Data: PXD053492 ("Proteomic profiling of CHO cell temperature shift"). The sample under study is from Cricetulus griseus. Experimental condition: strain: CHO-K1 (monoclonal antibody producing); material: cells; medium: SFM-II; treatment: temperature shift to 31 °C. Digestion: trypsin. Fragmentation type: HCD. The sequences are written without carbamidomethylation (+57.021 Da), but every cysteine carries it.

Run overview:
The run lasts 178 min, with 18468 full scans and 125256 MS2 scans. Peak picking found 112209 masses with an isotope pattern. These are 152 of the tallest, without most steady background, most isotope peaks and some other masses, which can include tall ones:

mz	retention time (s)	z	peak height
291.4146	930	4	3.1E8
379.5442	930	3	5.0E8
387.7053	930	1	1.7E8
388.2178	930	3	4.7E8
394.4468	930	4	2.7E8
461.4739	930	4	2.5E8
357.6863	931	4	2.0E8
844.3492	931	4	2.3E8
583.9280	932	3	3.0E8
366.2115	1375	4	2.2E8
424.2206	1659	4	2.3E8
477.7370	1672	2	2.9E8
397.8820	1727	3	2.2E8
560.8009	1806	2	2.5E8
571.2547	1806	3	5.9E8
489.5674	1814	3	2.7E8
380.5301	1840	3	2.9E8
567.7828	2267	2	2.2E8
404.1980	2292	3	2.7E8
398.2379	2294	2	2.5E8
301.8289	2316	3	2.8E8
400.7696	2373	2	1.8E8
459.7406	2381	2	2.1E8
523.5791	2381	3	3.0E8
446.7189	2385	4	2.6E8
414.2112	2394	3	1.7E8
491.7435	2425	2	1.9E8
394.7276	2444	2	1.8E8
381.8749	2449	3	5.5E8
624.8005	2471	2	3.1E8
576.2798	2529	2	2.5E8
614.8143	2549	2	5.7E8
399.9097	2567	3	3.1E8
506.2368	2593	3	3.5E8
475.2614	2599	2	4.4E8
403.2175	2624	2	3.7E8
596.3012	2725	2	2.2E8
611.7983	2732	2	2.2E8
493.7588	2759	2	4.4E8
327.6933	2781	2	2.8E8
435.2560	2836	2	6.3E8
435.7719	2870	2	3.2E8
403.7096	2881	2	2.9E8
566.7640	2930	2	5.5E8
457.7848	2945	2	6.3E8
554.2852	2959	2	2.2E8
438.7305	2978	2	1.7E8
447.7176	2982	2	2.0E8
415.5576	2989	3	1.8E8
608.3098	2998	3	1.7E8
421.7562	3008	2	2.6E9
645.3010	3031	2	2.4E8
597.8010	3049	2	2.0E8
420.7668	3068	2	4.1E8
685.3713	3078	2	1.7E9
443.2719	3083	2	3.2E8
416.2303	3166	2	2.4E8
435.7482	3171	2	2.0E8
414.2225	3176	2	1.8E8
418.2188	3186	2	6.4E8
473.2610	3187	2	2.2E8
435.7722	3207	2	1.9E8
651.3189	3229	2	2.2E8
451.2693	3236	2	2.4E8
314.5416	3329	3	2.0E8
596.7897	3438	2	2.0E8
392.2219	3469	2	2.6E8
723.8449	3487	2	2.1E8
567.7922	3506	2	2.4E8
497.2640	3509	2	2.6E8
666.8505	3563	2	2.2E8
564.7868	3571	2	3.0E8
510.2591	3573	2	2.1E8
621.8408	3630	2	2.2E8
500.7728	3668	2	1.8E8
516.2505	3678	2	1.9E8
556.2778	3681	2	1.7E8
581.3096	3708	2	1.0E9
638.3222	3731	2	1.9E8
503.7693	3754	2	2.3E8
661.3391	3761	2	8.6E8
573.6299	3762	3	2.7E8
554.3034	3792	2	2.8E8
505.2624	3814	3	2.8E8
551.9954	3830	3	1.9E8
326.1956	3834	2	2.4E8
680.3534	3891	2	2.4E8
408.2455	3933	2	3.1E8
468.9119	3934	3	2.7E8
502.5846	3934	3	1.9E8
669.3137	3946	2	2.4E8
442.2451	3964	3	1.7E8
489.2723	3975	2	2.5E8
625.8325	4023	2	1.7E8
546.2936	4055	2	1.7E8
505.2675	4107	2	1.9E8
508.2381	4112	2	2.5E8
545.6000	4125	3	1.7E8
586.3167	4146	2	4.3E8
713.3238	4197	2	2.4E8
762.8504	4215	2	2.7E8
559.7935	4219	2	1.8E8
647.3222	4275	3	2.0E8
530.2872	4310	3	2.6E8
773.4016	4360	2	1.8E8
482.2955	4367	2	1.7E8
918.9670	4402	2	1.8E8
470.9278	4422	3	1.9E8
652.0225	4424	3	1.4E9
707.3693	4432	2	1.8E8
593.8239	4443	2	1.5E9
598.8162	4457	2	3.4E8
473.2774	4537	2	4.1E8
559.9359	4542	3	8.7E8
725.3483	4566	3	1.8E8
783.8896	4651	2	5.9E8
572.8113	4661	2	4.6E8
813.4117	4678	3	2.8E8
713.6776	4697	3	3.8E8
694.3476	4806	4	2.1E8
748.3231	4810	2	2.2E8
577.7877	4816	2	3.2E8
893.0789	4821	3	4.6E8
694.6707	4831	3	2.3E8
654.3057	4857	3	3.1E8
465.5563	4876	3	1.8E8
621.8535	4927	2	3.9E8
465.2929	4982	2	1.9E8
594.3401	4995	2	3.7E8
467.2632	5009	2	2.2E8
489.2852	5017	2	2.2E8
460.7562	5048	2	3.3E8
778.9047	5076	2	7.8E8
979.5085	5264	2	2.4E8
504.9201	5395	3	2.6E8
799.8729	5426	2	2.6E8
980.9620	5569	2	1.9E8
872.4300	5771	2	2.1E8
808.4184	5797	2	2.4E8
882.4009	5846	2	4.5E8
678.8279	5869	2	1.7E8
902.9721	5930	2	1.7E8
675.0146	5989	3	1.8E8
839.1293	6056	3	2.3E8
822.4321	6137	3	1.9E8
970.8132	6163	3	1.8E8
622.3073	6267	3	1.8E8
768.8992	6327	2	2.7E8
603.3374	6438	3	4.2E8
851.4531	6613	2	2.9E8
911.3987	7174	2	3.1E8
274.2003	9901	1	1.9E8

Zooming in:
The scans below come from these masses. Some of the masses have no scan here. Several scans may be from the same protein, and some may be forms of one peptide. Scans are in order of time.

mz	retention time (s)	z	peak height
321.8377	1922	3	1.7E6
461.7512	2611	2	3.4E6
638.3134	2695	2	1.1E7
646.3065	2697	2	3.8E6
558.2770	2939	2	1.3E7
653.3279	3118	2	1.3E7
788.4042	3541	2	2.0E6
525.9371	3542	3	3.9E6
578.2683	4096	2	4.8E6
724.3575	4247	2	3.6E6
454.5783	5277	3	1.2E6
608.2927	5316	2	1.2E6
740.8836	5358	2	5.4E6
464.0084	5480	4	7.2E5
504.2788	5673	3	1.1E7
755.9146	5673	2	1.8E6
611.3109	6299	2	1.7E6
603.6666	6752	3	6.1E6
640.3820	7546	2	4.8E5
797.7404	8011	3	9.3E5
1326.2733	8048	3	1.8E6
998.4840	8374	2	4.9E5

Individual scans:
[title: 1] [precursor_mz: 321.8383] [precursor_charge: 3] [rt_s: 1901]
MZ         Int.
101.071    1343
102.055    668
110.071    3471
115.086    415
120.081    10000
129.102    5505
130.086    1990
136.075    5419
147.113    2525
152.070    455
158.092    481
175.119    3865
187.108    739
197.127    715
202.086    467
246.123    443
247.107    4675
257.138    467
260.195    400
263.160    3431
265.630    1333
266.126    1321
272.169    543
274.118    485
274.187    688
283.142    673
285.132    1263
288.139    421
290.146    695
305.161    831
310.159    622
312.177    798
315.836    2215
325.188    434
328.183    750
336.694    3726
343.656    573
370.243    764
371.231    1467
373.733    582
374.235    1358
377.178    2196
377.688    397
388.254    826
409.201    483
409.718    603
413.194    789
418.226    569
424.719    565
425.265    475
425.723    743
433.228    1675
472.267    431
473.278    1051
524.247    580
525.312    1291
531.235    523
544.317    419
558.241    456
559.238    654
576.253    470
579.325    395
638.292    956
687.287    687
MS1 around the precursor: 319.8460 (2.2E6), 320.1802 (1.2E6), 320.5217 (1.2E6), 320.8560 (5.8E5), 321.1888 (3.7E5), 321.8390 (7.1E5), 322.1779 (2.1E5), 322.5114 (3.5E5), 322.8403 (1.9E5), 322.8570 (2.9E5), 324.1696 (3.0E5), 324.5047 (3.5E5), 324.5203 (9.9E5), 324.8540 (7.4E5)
Peaks accounted for: y1 = 147.113, y2 = 260.195, y3 = 388.254, y4 = 525.312, y4²⁺ = 263.160, y5²⁺ = 336.694, y6²⁺ = 418.226, b4 = 576.253, b6²⁺ = 409.201, y1-H2O = 129.102, y1-NH3 = 130.086, y3-H2O = 370.243, y3-NH3 = 371.231, y5-NH3²⁺ = 328.183, b2-H2O = 274.118, b4-H2O = 558.241, b5-NH3 = 687.287, b5-H2O²⁺ = 343.656, a1 = 101.071, parent-H2O³⁺ = 315.836, int. FH-CO = 257.138, int. FH = 285.132, int. FHQ = 413.194, imm(H) = 110.071, imm(F) = 120.081, imm(Y) = 136.075
ID: QYFHQLK, 0.99
Protein: Leucine-rich PPR motif-containing protein, mitochondrial (Lrpprc, G3GV47)

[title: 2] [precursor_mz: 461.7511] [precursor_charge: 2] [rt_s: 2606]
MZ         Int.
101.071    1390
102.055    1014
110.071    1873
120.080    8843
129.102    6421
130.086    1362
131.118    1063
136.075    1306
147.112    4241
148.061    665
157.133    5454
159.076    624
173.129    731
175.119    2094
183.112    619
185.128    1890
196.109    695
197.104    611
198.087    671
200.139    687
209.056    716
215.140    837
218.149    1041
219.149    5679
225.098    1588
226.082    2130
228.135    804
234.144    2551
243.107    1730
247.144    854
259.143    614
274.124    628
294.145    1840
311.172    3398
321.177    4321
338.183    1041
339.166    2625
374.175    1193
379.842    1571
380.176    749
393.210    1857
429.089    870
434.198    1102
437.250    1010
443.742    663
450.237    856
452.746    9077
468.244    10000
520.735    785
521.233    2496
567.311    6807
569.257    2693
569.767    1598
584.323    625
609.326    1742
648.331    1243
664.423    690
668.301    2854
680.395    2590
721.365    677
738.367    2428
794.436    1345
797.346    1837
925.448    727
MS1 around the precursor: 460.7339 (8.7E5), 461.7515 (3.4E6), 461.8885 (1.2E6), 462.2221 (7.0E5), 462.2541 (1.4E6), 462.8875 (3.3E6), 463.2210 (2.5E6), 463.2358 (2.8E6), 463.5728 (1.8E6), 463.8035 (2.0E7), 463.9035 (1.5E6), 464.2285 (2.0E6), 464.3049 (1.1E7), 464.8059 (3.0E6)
Peaks accounted for: y1 = 147.112, y2 = 234.144, y3 = 321.177, y4 = 468.244, y5 = 567.311, y6 = 680.395, y7 = 794.436, b2 = 243.107, y1-H2O = 129.102, y1-NH3 = 130.086, y4-H2O = 450.237, b2-H2O = 225.098, b2-NH3 = 226.082, b3-H2O = 338.183, b3-NH3 = 339.166, b4-H2O = 437.250, b5-H2O = 584.323, a1 = 101.071, parent-H2O²⁺ = 452.746, int. NI-CO = 200.139, int. VF-CO = 219.149, int. NI = 228.135, int. VF = 247.144, imm(F) = 120.080
ID: QNIVFSSK, 0.99
Protein: Leucine-rich PPR motif-containing protein, mitochondrial (Lrpprc, G3GV47)

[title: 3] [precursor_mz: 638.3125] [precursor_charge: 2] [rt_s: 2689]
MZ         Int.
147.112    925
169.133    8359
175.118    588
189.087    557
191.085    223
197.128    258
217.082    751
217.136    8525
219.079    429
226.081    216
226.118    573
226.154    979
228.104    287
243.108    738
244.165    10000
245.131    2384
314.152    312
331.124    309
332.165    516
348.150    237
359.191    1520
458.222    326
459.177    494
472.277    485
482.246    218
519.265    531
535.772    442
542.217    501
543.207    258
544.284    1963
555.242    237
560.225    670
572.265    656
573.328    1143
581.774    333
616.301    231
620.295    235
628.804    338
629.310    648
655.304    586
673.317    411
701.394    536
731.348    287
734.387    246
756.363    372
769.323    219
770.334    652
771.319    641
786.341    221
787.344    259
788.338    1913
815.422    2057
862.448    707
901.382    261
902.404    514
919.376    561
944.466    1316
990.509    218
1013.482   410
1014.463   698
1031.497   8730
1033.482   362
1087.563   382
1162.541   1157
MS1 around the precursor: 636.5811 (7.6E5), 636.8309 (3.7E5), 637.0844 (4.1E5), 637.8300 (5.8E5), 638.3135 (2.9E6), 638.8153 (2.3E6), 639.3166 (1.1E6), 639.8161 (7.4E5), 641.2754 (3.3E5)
Peaks accounted for: y1 = 147.112, y2 = 244.165, y3 = 359.191, y4 = 472.277, y5 = 573.328, y7 = 815.422, y8 = 944.466, y9 = 1031.497, y10 = 1162.541, y10²⁺ = 581.774, b2 = 245.131, b3 = 332.165, y2-H2O = 226.154, y9-H2O = 1013.482, b3-H2O = 314.152, b7-H2O = 786.341, b9-H2O = 1014.463, a2 = 217.136, parent-H2O²⁺ = 629.310, int. SE-CO = 189.087, int. MS-CO = 191.085, int. SE = 217.082, int. MS = 219.079, int. NQ = 243.108, int. SEN = 331.124, int. QTID = 458.222
ID: LMSENQTIDPK, 0.99
Protein: Leucine-rich PPR motif-containing protein, mitochondrial (Lrpprc, G3GV47)

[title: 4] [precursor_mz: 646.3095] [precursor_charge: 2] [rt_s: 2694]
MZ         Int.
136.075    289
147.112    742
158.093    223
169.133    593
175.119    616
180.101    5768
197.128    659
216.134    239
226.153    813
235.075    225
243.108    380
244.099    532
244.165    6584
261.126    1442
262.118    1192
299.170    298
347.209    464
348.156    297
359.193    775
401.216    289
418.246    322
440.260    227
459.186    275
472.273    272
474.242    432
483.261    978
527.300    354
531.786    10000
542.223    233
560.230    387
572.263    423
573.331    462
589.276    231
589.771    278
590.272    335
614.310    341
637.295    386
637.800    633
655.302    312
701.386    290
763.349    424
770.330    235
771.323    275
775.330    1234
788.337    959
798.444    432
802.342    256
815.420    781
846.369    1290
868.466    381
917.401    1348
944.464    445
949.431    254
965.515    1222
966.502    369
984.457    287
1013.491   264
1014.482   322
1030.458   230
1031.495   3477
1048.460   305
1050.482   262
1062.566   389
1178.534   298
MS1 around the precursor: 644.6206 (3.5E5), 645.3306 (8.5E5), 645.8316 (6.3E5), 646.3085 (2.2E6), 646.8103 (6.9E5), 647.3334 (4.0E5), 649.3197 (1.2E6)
Relative to scan 3, the neutral mass is about 15.99 Da heavier. The peaks in common include scan 3's y1, y2, y3, y4, y5, y7, y8 and y9. Shifted by that mass, divided by the ion's charge: scan 3's b2 to 261.126, b3 to 348.156, y10 to 1178.534, y10²⁺ to 589.771.
Peaks accounted for: y1 = 147.112, y2 = 244.165, y3 = 359.193, y4 = 472.273, y5 = 573.331, y6 = 701.386, y7 = 815.420, y8 = 944.464, y9 = 1031.495, y10 = 1178.534, y10²⁺ = 589.771, b2 = 261.126, b3 = 348.156, b9 = 1048.460, y2-H2O = 226.153, y9-H2O = 1013.491, y9-NH3 = 1014.482, b2-CH4SO = 197.128, b4-H2O = 459.186, b6-CH4SO = 655.302, b7-H2O = 802.342, b9-CH4SO = 984.457, b9-H2O = 1030.458, parent-CH4SO²⁺ = 614.310, parent-NH3²⁺ = 637.800, y10²⁺ iso1 = 590.272
ID: LM[+15.9949]SENQTIDPK, 0.99
Protein: Leucine-rich PPR motif-containing protein, mitochondrial (Lrpprc, G3GV47)
Looks chimeric with: FGGLAAGEDNGQR, 2+, precursor 646.30. Ions: y1 = 175.119, b3 = 262.118, y4 = 474.242, y7 = 775.330, y8 = 846.369, y9 = 917.401

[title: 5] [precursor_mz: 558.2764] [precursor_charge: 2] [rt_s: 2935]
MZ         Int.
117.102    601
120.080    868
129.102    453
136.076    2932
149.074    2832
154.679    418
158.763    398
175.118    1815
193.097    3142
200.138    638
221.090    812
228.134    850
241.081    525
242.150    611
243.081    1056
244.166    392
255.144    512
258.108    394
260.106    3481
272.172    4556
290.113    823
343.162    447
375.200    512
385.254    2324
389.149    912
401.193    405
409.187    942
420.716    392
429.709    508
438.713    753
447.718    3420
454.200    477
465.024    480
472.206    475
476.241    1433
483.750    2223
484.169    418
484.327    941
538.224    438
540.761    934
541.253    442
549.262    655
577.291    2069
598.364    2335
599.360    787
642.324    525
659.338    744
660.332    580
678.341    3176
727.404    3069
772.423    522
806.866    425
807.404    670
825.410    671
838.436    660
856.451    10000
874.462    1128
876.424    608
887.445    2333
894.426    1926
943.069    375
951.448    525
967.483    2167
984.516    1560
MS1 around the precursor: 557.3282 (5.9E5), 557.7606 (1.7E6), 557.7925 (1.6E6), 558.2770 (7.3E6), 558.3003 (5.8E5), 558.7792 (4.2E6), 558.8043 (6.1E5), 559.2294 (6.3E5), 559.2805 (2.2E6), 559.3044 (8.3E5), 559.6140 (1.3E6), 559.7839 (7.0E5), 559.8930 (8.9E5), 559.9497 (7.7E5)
Peaks accounted for: y1 = 175.118, y2 = 272.172, y3 = 385.254, y4 = 484.327, y5 = 598.364, y6 = 727.404, y7 = 856.451, y8 = 984.516, b2 = 260.106, b3 = 389.149, y2-NH3 = 255.144, y7-H2O = 838.436, y8-NH3 = 967.483, y8-H2O²⁺ = 483.750, b2-NH3 = 243.081, int. QE = 258.108, int. ENV = 343.162, int. EENV = 472.206
ID: MQEENVIPR, 0.99
Protein: Leucine-rich PPR motif-containing protein, mitochondrial (Lrpprc, G3GV47)

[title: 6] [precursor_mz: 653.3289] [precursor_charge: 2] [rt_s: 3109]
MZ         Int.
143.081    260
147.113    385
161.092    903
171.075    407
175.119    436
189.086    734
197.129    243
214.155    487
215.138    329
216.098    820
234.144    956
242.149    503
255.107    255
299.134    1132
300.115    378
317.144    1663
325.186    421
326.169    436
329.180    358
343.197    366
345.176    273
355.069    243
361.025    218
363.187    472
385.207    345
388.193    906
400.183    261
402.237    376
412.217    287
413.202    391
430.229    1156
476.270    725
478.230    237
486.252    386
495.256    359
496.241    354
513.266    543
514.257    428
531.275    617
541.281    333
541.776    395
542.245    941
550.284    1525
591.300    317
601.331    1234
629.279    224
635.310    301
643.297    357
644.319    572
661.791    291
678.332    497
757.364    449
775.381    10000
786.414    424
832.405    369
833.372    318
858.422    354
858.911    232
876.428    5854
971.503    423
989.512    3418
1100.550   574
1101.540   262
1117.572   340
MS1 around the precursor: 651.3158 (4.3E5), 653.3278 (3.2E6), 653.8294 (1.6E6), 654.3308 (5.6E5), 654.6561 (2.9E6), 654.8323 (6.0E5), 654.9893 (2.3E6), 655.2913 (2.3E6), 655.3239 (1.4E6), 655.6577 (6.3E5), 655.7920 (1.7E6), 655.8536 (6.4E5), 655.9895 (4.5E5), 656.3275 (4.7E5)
Peaks accounted for: y1 = 147.113, y2 = 234.144, y3 = 363.187, y4 = 476.270, y5 = 591.300, y6 = 678.332, y7 = 775.381, y7²⁺ = 388.193, y8 = 876.428, y9 = 989.512, y9²⁺ = 495.256, y10 = 1117.572, b2 = 189.086, b3 = 317.144, b4 = 430.229, b5 = 531.275, y3-H2O = 345.176, y7-H2O = 757.364, y8-H2O = 858.422, y9-H2O = 971.503, y9-H2O²⁺ = 486.252, y10-NH3 = 1100.550, y10-H2O²⁺ = 550.284, b2-H2O = 171.075, b3-H2O = 299.134, b3-NH3 = 300.115, b4-H2O = 412.217, b4-NH3 = 413.202, b5-H2O = 513.266, a2 = 161.092, parent-H2O²⁺ = 644.319, int. LT-H2O = 197.129, int. QL-CO = 214.155, int. LT = 215.138, int. SQ = 216.098, int. QL = 242.149, int. QLT-H2O = 325.186, int. SQL = 329.180, int. QLT = 343.197, int. PSDLE = 542.245, int. PSDLES = 629.279
ID: TSQLTPSDLESK, 0.99
Protein: Leucine-rich PPR motif-containing protein, mitochondrial (Lrpprc, G3GV47)

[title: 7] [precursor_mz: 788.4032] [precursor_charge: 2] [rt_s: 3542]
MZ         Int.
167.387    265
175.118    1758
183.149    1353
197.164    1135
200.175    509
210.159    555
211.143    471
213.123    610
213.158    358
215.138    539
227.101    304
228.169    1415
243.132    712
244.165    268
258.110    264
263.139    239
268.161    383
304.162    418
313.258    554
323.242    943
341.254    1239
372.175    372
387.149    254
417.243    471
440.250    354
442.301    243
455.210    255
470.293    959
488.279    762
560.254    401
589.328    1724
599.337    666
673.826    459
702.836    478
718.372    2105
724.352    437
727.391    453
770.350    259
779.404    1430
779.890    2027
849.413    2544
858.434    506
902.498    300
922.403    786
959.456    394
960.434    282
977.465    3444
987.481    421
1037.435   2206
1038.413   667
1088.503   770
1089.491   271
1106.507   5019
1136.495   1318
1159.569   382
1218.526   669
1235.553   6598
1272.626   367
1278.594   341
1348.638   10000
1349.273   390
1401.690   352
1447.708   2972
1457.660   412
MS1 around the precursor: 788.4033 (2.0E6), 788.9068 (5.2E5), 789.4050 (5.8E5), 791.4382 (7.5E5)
Peaks accounted for: y1 = 175.118, y2 = 304.162, y3 = 417.243, y4 = 488.279, y5 = 589.328, y6 = 718.372, y7 = 849.413, y8 = 977.465, y9 = 1106.507, y10 = 1235.553, y11 = 1348.638, y12 = 1447.708, y12²⁺ = 724.352, b2 = 228.169, b3 = 341.254, b4 = 470.293, b5 = 599.337, b6 = 727.391, b7 = 858.434, b8 = 987.481, b10 = 1159.569, b11 = 1272.626, b12 = 1401.690, y8-H2O = 959.456, y8-NH3 = 960.434, y9-H2O = 1088.503, y9-NH3 = 1089.491, y10-NH3 = 1218.526, b2-H2O = 210.159, b2-NH3 = 211.143, b3-H2O = 323.242, a2 = 200.175, a3 = 313.258, a4 = 442.301, parent-H2O²⁺ = 779.404, parent-NH3²⁺ = 779.890, int. VI = 213.158, int. IE-CO = 215.138, int. IE = 243.132, int. IEE = 372.175, int. EEQ = 387.149
ID: KVIEEQMETALER, 0.99
Protein: Leucine-rich PPR motif-containing protein, mitochondrial (Lrpprc, G3GV47)

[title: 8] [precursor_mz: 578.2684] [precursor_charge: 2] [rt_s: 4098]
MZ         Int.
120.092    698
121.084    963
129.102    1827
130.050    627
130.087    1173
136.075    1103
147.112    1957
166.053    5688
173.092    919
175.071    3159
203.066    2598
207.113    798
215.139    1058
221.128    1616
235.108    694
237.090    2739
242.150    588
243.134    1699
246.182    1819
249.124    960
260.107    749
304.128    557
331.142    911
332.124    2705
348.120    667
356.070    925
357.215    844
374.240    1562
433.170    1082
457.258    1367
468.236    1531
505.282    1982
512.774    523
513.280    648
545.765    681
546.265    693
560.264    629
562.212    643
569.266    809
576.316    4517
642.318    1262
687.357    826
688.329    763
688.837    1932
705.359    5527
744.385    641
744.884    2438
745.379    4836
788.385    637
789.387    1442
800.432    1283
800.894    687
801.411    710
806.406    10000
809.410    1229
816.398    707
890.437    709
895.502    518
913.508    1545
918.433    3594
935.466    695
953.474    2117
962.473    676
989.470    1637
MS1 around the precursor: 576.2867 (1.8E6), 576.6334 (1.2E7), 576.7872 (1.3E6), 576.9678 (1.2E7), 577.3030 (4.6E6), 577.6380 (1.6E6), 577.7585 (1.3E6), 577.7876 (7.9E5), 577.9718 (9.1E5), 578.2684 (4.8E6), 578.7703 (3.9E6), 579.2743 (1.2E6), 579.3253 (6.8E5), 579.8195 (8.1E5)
Peaks accounted for: y1 = 147.112, y2 = 246.182, y3 = 374.240, y4 = 505.282, y5 = 576.316, y6 = 705.359, y7 = 806.406, y8 = 953.474, b2 = 203.066, y1-H2O = 129.102, y1-NH3 = 130.087, y3-NH3 = 357.215, y6-NH3 = 688.329, y7-NH3 = 789.387, y8-H2O = 935.466, y8-H2O²⁺ = 468.236, b3-H2O = 332.124, b4-H2O = 433.170, b5-H2O = 562.212, a2 = 175.071, parent-H2O²⁺ = 569.266, int. SF-CO = 207.113, int. FT-CO = 221.128, int. SF = 235.108, int. FT = 249.124, int. MQ = 260.107, int. AMQ = 331.142
ID: DSFTEAMQVK, 0.99
Protein: Leucine-rich PPR motif-containing protein, mitochondrial (Lrpprc, G3GV47)

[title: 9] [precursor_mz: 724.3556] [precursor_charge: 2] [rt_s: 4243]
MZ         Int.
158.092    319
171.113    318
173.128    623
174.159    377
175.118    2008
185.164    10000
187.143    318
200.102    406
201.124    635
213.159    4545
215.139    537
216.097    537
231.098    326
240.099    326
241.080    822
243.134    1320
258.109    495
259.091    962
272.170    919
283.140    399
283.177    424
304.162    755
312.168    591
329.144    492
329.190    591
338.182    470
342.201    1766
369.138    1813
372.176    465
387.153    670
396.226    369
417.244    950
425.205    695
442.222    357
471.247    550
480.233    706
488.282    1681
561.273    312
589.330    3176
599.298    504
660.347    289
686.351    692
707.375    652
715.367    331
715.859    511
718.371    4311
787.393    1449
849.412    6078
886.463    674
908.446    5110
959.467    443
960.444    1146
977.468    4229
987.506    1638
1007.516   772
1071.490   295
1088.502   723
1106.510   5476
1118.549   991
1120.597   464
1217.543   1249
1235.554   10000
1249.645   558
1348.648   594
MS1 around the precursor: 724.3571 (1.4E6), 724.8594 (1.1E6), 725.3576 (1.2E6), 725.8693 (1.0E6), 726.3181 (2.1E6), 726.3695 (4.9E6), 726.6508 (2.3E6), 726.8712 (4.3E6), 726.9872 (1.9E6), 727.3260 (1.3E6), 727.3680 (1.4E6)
Compared with scan 7, the neutral mass is about 128.10 Da lighter. Shared peaks include scan 7's y4, y5, y6, y7, y8, y9, y10 and y11. Shifted by that mass: scan 7's b3 to 213.159 (b2 here), b4 to 342.201 (b3 here), b5 to 471.247 (b4 here), b6 to 599.298 (b5 here).
Peaks accounted for: y1 = 175.118, y2 = 304.162, y3 = 417.244, y4 = 488.282, y5 = 589.330, y6 = 718.371, y7 = 849.412, y7²⁺ = 425.205, y8 = 977.468, y9 = 1106.510, y10 = 1235.554, y11 = 1348.648, b2 = 213.159, b3 = 342.201, b4 = 471.247, b5 = 599.298, b8 = 960.444, y1-NH3 = 158.092, y8-H2O = 959.467, y8-H2O²⁺ = 480.233, y9-H2O = 1088.502, y10-H2O = 1217.543, a2 = 185.164, int. IE-CO = 215.139, int. ET = 231.098, int. EQ-H2O = 240.099, int. EE-H2O = 241.080, int. IE = 243.134, int. EQ = 258.109, int. EE = 259.091, int. EEQ-H2O = 369.138, int. IEE = 372.176, int. EEQ = 387.153
ID: VIEEQMETALER, 0.99
Protein: Leucine-rich PPR motif-containing protein, mitochondrial (Lrpprc, G3GV47)
Looks chimeric with: GGTLMTVTGEVEPR, 2+, precursor 723.86. Ions: b3 = 216.097, y2 = 272.170, b6 = 561.273, y7 = 787.393, y8 = 886.463, y9 = 987.506, y10 = 1118.549

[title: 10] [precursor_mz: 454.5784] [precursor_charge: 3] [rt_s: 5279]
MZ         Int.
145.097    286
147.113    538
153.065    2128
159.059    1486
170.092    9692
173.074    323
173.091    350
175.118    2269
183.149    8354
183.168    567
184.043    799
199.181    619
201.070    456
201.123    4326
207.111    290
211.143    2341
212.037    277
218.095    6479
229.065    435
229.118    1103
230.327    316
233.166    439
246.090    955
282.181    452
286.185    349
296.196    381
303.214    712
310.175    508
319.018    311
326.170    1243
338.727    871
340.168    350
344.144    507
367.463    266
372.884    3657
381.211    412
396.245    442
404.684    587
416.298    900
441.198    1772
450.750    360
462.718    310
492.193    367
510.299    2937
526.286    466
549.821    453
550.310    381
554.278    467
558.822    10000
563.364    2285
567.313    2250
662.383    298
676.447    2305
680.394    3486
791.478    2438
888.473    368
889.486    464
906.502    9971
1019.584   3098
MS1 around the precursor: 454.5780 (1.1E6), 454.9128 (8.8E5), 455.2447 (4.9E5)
Peaks accounted for: y1 = 175.118, y2 = 303.214, y3 = 416.298, y4 = 563.364, y5 = 676.447, y5²⁺ = 338.727, y6 = 791.478, y6²⁺ = 396.245, y7 = 906.502, y8 = 1019.584, y8²⁺ = 510.299, y9²⁺ = 558.822, y9³⁺ = 372.884, b2 = 246.090, y2-NH3 = 286.185, y7-NH3 = 889.486, y9-H2O²⁺ = 549.821, y9-NH3²⁺ = 550.310, b2-NH3 = 229.065, a2 = 218.095, int. PI-CO = 183.149, int. ID-CO = 201.123, int. PI = 211.143, int. ID = 229.118, int. PID = 326.170, int. IDD = 344.144, int. PIDD = 441.198, int. PIDDL = 554.278
ID: NMPIDDLFLKR, 0.99
Protein: Leucine-rich PPR motif-containing protein, mitochondrial (Lrpprc, G3GV47)

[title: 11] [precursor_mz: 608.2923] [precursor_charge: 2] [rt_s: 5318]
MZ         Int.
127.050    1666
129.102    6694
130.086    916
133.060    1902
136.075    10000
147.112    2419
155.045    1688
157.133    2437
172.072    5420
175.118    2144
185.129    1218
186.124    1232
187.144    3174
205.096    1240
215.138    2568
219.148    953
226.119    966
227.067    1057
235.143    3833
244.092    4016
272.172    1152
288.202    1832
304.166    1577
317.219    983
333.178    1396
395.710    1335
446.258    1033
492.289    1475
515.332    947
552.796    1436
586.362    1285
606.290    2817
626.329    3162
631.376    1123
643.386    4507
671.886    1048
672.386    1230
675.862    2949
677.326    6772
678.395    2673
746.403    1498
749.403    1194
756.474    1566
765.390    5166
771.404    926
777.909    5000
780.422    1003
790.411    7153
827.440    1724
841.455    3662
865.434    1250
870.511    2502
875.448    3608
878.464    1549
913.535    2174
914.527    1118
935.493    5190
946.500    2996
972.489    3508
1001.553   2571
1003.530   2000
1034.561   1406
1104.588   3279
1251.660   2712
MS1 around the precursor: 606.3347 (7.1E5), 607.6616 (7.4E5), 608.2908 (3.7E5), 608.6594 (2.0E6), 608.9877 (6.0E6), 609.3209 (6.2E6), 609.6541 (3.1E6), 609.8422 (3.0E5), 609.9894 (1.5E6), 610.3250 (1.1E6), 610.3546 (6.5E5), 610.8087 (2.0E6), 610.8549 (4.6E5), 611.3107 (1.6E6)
Peaks accounted for: y1 = 175.118, y2 = 288.202, y4 = 515.332, y5 = 678.395, y6 = 841.455, y7 = 972.489, b2 = 244.092, b2-NH3 = 227.067, imm(Y) = 136.075
ID: DQMYYNLLR, 0.99
Protein: Leucine-rich PPR motif-containing protein, mitochondrial (Lrpprc, G3GV47)
Looks chimeric with: TLMNLGGLAVAR, 2+, precursor 608.34. Ions: b2 = 215.138, y6 = 586.362, y7 = 643.386, y8 = 756.474, y9 = 870.511, y10 = 1001.553

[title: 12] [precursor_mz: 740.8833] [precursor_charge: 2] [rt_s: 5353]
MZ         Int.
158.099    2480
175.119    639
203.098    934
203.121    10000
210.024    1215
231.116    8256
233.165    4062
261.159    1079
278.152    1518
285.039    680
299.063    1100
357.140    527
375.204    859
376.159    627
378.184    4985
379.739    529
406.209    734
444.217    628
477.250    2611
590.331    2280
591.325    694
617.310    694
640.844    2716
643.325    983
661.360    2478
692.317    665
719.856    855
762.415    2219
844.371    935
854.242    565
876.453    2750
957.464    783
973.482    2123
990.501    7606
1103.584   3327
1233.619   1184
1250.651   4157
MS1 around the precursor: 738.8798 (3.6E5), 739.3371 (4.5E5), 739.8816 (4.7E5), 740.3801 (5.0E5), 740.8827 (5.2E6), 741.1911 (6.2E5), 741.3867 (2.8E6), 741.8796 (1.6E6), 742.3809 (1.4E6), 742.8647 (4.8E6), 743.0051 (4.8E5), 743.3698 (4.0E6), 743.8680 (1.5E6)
Peaks accounted for: y2 = 278.152, y3 = 406.209, y4 = 477.250, y5 = 590.331, y7 = 762.415, y8 = 876.453, y9 = 990.501, y10 = 1103.584, y11 = 1250.651, b2 = 231.116, b3 = 378.184, y9-NH3 = 973.482, y11-NH3 = 1233.619, y11-NH3²⁺ = 617.310, a2 = 203.121, int. FI-CO = 233.165, int. FI = 261.159, int. FIN = 375.204
ID: MVFINNTALAQMK, 0.99
Protein: Leucine-rich PPR motif-containing protein, mitochondrial (Lrpprc, G3GV47)

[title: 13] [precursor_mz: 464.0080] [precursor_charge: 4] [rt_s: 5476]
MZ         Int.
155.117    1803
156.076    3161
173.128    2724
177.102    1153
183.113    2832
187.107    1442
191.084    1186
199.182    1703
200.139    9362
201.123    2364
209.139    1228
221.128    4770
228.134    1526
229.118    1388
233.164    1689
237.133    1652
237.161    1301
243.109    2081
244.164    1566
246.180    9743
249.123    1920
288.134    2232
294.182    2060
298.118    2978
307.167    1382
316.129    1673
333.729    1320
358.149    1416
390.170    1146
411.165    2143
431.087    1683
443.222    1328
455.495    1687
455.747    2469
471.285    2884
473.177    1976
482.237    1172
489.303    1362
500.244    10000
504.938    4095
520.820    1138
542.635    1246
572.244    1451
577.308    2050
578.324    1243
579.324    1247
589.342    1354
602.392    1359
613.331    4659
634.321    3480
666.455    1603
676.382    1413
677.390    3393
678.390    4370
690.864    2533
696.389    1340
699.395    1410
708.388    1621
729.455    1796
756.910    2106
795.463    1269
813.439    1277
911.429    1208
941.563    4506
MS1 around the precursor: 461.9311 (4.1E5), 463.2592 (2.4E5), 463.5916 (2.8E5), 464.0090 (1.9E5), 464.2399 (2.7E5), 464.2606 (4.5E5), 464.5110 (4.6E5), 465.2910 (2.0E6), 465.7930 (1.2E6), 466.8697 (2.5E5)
Peaks accounted for: y2 = 246.180, y4 = 489.303, y5 = 602.392, y8 = 941.563, y8²⁺ = 471.285, y9²⁺ = 520.820, y10²⁺ = 589.342, y12²⁺ = 699.395, y13²⁺ = 756.910, y13³⁺ = 504.938, y14²⁺ = 813.439, y14³⁺ = 542.635, b2 = 228.134, a2 = 200.139, int. GYH = 358.149, int. DGYH = 473.177, int. PELIKD = 696.389
ID: NLLDGYHVPELIKDVK, 0.99
Protein: Leucine-rich PPR motif-containing protein, mitochondrial (Lrpprc, G3GV47)

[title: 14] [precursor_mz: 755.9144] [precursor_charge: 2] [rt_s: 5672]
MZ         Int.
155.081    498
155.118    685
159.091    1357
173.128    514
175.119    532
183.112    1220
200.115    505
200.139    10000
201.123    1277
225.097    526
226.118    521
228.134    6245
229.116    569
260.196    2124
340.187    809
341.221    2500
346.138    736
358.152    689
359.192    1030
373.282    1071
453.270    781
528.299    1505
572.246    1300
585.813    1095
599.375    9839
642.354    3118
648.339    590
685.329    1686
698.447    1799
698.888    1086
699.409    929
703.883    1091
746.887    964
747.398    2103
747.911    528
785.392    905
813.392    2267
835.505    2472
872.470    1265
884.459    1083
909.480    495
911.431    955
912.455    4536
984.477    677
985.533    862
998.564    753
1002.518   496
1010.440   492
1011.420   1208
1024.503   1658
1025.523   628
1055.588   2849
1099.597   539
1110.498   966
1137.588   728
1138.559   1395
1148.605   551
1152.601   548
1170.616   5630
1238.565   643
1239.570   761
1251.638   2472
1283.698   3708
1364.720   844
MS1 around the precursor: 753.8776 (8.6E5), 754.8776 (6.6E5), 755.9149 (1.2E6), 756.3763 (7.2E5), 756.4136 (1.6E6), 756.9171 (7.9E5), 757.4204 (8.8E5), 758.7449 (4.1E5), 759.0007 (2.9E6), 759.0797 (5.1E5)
Against scan 13, this peptide measures about 342.19 Da lighter. The peaks in common include scan 13's b2. Shifted by that mass, divided by the ion's charge: scan 13's y5 to 260.196 (y2 here), y8 to 599.375 (y5 here), y12²⁺ to 528.299 (y9²⁺ here), y13²⁺ to 585.813 (y10²⁺ here), y14²⁺ to 642.354 (y11²⁺ here).
Peaks accounted for: y2 = 260.196, y3 = 373.282, y5 = 599.375, y6 = 698.447, y7 = 835.505, y8 = 998.564, y9 = 1055.588, y9²⁺ = 528.299, y10 = 1170.616, y10²⁺ = 585.813, y11 = 1283.698, y11²⁺ = 642.354, y12²⁺ = 698.888, b2 = 228.134, b3 = 341.221, b7 = 813.392, b8 = 912.455, b10 = 1138.559, b11 = 1251.638, b12 = 1364.720, y10-H2O = 1152.601, a2 = 200.139, a7 = 785.392, a8 = 884.459, parent-NH3²⁺ = 747.398, int. LD-CO = 201.123, int. LD = 229.116, int. PEL = 340.187, int. GYH = 358.152, int. PELI = 453.270
ID: NLLDGYHVPELIK, 0.99
Protein: Leucine-rich PPR motif-containing protein, mitochondrial (Lrpprc, G3GV47)

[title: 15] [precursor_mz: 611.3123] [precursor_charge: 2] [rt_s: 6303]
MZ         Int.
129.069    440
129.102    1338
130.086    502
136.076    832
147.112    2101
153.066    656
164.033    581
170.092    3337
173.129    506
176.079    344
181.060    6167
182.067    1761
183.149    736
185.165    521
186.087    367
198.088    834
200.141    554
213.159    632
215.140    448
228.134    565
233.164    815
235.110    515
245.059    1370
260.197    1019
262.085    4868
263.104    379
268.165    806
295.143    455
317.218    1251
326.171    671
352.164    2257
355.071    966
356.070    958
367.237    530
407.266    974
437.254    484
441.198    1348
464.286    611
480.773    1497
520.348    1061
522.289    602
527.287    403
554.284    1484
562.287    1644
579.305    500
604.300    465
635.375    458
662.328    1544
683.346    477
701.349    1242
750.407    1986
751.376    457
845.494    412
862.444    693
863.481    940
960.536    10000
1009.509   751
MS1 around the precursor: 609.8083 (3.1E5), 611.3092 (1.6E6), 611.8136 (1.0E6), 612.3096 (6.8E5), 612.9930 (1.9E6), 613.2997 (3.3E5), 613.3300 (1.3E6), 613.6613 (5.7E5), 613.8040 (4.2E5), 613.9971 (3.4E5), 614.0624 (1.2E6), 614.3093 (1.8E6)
Peaks accounted for: y1 = 147.112, y2 = 260.197, y3 = 407.266, y4 = 520.348, y5 = 635.375, y6 = 750.407, y7 = 863.481, y8 = 960.536, y8²⁺ = 480.773, y9²⁺ = 554.284, b2 = 262.085, y1-H2O = 129.102, y1-NH3 = 130.086, y9-CH4SO²⁺ = 522.289, b2-CH4SO = 198.088, b2-NH3 = 245.059, int. PID = 326.171, int. PIDD = 441.198, int. PIDDLF = 701.349
ID: NM[+15.9949]PIDDLFLK, 0.99
Protein: Leucine-rich PPR motif-containing protein, mitochondrial (Lrpprc, G3GV47)

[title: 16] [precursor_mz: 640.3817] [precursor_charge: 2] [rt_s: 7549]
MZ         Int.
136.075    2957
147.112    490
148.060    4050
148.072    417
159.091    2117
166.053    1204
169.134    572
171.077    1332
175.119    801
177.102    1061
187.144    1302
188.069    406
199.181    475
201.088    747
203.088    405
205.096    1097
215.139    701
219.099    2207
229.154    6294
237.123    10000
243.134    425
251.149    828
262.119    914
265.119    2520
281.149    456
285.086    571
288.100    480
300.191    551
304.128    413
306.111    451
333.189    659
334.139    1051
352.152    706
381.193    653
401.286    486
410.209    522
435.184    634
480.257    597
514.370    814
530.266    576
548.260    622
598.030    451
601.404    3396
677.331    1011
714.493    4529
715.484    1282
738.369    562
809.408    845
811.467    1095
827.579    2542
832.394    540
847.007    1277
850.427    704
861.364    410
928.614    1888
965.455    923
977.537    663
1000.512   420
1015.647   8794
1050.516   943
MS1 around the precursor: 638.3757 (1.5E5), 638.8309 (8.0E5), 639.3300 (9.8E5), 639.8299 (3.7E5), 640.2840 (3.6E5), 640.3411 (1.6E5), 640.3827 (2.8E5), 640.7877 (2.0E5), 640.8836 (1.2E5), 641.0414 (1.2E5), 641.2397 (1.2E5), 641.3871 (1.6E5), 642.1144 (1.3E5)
Peaks accounted for: y1 = 175.119, y3 = 401.286, y4 = 514.370, y5 = 601.404, y6 = 714.493, y7 = 827.579, y8 = 928.614, y9 = 1015.647, b2 = 265.119, b3 = 352.152, b3-H2O = 334.139, b4-H2O = 435.184, a2 = 237.123, int. TL-CO = 187.144, int. TL = 215.139, imm(Y) = 136.075
ID: TYSTLISLLLR, 0.99
Protein: Leucine-rich PPR motif-containing protein, mitochondrial (Lrpprc, G3GV47)

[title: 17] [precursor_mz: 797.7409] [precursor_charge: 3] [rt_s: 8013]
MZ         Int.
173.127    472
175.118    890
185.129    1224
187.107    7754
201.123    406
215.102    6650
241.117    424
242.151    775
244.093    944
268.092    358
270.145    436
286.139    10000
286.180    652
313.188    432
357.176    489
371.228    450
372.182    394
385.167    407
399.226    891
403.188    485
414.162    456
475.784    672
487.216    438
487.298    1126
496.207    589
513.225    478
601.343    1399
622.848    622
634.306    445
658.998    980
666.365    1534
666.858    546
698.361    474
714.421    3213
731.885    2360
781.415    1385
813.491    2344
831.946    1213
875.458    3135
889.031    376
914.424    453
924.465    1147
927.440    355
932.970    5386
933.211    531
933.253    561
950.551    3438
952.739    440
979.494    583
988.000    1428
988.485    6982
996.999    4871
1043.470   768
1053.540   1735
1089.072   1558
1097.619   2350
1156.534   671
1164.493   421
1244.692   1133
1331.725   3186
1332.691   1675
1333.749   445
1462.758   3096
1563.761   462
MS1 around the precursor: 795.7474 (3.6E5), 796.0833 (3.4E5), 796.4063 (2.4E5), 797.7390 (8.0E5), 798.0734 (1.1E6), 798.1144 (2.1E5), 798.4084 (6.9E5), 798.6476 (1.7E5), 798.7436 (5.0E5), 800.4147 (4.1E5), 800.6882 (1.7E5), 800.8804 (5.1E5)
Peaks accounted for: y1 = 175.118, y5 = 487.298, y6 = 601.343, y7 = 714.421, y8 = 813.491, y9 = 950.551, y9²⁺ = 475.784, y10 = 1097.619, y11 = 1244.692, y11²⁺ = 622.848, y12 = 1331.725, y12²⁺ = 666.365, y13 = 1462.758, y13²⁺ = 731.885, y14²⁺ = 781.415, y15²⁺ = 831.946, y16²⁺ = 875.458, y17²⁺ = 932.970, y18²⁺ = 996.999, y19²⁺ = 1053.540, y20²⁺ = 1089.072, b2 = 215.102, b3 = 286.139, b4 = 399.226, y17-NH3²⁺ = 924.465, y18-H2O²⁺ = 988.000, y18-NH3²⁺ = 988.485, b10-NH3 = 1043.470, a2 = 187.107, a4 = 371.228, int. TV-CO = 173.127, int. AI = 185.129, int. TV = 201.123, int. IQ = 242.151, int. QD = 244.093, int. AIQ = 313.188, int. IQD = 357.176
ID: DVAIQDSTVMSFFHVLNGAALR, 0.99
Protein: Leucine-rich PPR motif-containing protein, mitochondrial (Lrpprc, G3GV47)

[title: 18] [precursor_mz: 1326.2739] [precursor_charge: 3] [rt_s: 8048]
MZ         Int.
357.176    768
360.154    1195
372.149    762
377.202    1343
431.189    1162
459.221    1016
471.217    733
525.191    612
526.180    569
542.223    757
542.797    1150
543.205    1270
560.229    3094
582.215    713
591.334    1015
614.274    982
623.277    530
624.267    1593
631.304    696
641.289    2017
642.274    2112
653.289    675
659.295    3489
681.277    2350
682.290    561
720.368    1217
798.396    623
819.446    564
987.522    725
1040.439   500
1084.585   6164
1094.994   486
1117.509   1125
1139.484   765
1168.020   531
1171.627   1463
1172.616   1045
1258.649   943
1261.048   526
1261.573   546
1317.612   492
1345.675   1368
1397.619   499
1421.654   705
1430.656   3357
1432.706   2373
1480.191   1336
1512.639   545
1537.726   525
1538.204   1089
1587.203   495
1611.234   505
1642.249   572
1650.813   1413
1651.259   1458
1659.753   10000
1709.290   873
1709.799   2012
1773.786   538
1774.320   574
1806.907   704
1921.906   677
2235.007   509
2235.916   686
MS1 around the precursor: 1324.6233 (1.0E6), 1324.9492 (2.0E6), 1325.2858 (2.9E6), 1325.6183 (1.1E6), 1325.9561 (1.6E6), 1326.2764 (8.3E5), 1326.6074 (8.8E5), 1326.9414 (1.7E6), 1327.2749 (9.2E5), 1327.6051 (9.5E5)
Peaks accounted for: y3 = 377.202, y5 = 591.334, y6 = 720.368, y7 = 819.446, y9 = 987.522, y10 = 1084.585, y10²⁺ = 542.797, y11 = 1171.627, y12 = 1258.649, y13 = 1345.675, y14 = 1432.706, y18 = 1806.907, y19 = 1921.906, y22²⁺ = 1168.020, y23²⁺ = 1261.048, y24²⁺ = 1317.612, y26²⁺ = 1430.656, y27²⁺ = 1480.191, y28²⁺ = 1537.726, y29²⁺ = 1611.234, y30²⁺ = 1659.753, y31²⁺ = 1709.290, y32²⁺ = 1773.786, b4 = 431.189, b5 = 560.229, b6 = 659.295, b10 = 1117.509, y26-H2O²⁺ = 1421.654, y30-NH3²⁺ = 1651.259, b5-H2O = 542.223, b5-NH3 = 543.205, b6-H2O = 641.289, b6-NH3 = 642.274, a6 = 631.304, int. QEV = 357.176, int. PFD = 360.154, int. NQE = 372.149, int. VPFD = 459.221, int. NQEV = 471.217, y31²⁺ iso1 = 1709.799
ID: TSNQEVPFDVPELWFEDDSSSLSSSSPPAVETITEK, carrying a sodium ion in place of a proton (+21.982 Da) at an undetermined site, 0.90
Protein: Leucine-rich PPR motif-containing protein, mitochondrial (Lrpprc, G3GV47)

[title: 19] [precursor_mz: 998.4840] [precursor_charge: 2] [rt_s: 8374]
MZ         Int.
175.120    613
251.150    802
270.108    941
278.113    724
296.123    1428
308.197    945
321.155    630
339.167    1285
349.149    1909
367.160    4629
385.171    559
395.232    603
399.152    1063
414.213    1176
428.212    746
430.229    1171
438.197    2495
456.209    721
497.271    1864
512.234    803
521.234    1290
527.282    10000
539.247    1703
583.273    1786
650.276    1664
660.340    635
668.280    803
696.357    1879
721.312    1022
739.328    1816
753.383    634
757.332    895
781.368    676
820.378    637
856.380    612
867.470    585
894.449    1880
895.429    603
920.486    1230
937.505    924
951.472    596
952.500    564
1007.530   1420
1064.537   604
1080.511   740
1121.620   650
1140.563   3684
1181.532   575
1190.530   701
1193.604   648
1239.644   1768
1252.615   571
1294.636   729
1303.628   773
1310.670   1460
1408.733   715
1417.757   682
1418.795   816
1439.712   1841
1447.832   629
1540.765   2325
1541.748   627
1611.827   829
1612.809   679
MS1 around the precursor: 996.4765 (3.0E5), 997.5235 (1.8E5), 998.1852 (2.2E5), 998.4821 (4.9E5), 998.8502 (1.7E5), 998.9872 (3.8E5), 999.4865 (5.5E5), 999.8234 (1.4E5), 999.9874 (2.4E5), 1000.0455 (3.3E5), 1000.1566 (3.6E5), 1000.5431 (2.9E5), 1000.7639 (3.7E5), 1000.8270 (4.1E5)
Peaks accounted for: y4 = 497.271, y5 = 660.340, y7 = 920.486, y9 = 1140.563, y10 = 1239.644, y11 = 1310.670, y12 = 1439.712, y13 = 1540.765, y14 = 1611.827, b4 = 385.171, b5 = 456.209, b8 = 757.332, b3-H2O = 296.123, b4-H2O = 367.160, b5-H2O = 438.197, b6-H2O = 539.247, b7-H2O = 668.280, b8-H2O = 739.328, b10-H2O = 895.429, a5 = 428.212, int. LYH = 414.213
ID: EPSAATEAVGYFLYHLID, 0.99
Protein: Leucine-rich PPR motif-containing protein, mitochondrial (Lrpprc, G3GV47)

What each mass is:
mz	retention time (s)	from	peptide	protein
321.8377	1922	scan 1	QYFHQLK	Lrpprc
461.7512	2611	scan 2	QNIVFSSK	Lrpprc
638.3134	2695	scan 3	LMSENQTIDPK	Lrpprc
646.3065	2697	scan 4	LM[+15.9949]SENQTIDPK	Lrpprc
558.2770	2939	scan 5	MQEENVIPR	Lrpprc
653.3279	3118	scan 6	TSQLTPSDLESK	Lrpprc
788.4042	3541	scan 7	KVIEEQMETALER	Lrpprc
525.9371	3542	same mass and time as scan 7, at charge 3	KVIEEQMETALER	Lrpprc
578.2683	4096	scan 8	DSFTEAMQVK	Lrpprc
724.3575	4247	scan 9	VIEEQMETALER	Lrpprc
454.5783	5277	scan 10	NMPIDDLFLKR	Lrpprc
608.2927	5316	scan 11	DQMYYNLLR	Lrpprc
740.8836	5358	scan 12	MVFINNTALAQMK	Lrpprc
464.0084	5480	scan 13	NLLDGYHVPELIKDVK	Lrpprc
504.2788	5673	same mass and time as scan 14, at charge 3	NLLDGYHVPELIK	Lrpprc
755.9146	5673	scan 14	NLLDGYHVPELIK	Lrpprc
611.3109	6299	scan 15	NM[+15.9949]PIDDLFLK	Lrpprc
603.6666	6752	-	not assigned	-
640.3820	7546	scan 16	TYSTLISLLLR	Lrpprc
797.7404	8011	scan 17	DVAIQDSTVMSFFHVLNGAALR	Lrpprc
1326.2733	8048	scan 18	TSNQEVPFDVPELWFEDDSSSLSSSSPPAVETITEK with a sodium ion in place of a proton (+21.982 Da); the site is not settled	Lrpprc
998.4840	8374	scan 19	EPSAATEAVGYFLYHLID	Lrpprc

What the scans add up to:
- Scans 1, 2, 3, 4, 5, 6, 7, 8, 9, 10, 11, 12, 13, 14, 15, 16, 17, 18 and 19: 18 peptides of Leucine-rich PPR motif-containing protein, mitochondrial (Lrpprc, G3GV47). These scans cover residues 572-589, 605-611, 627-642, 655-666, 777-798, 954-962, 980-988, 1001-1036, 1060-1078, 1080-1089, 1175-1187, 1202-1212, 1222-1234 and 1346-1356 of its 1392 residues.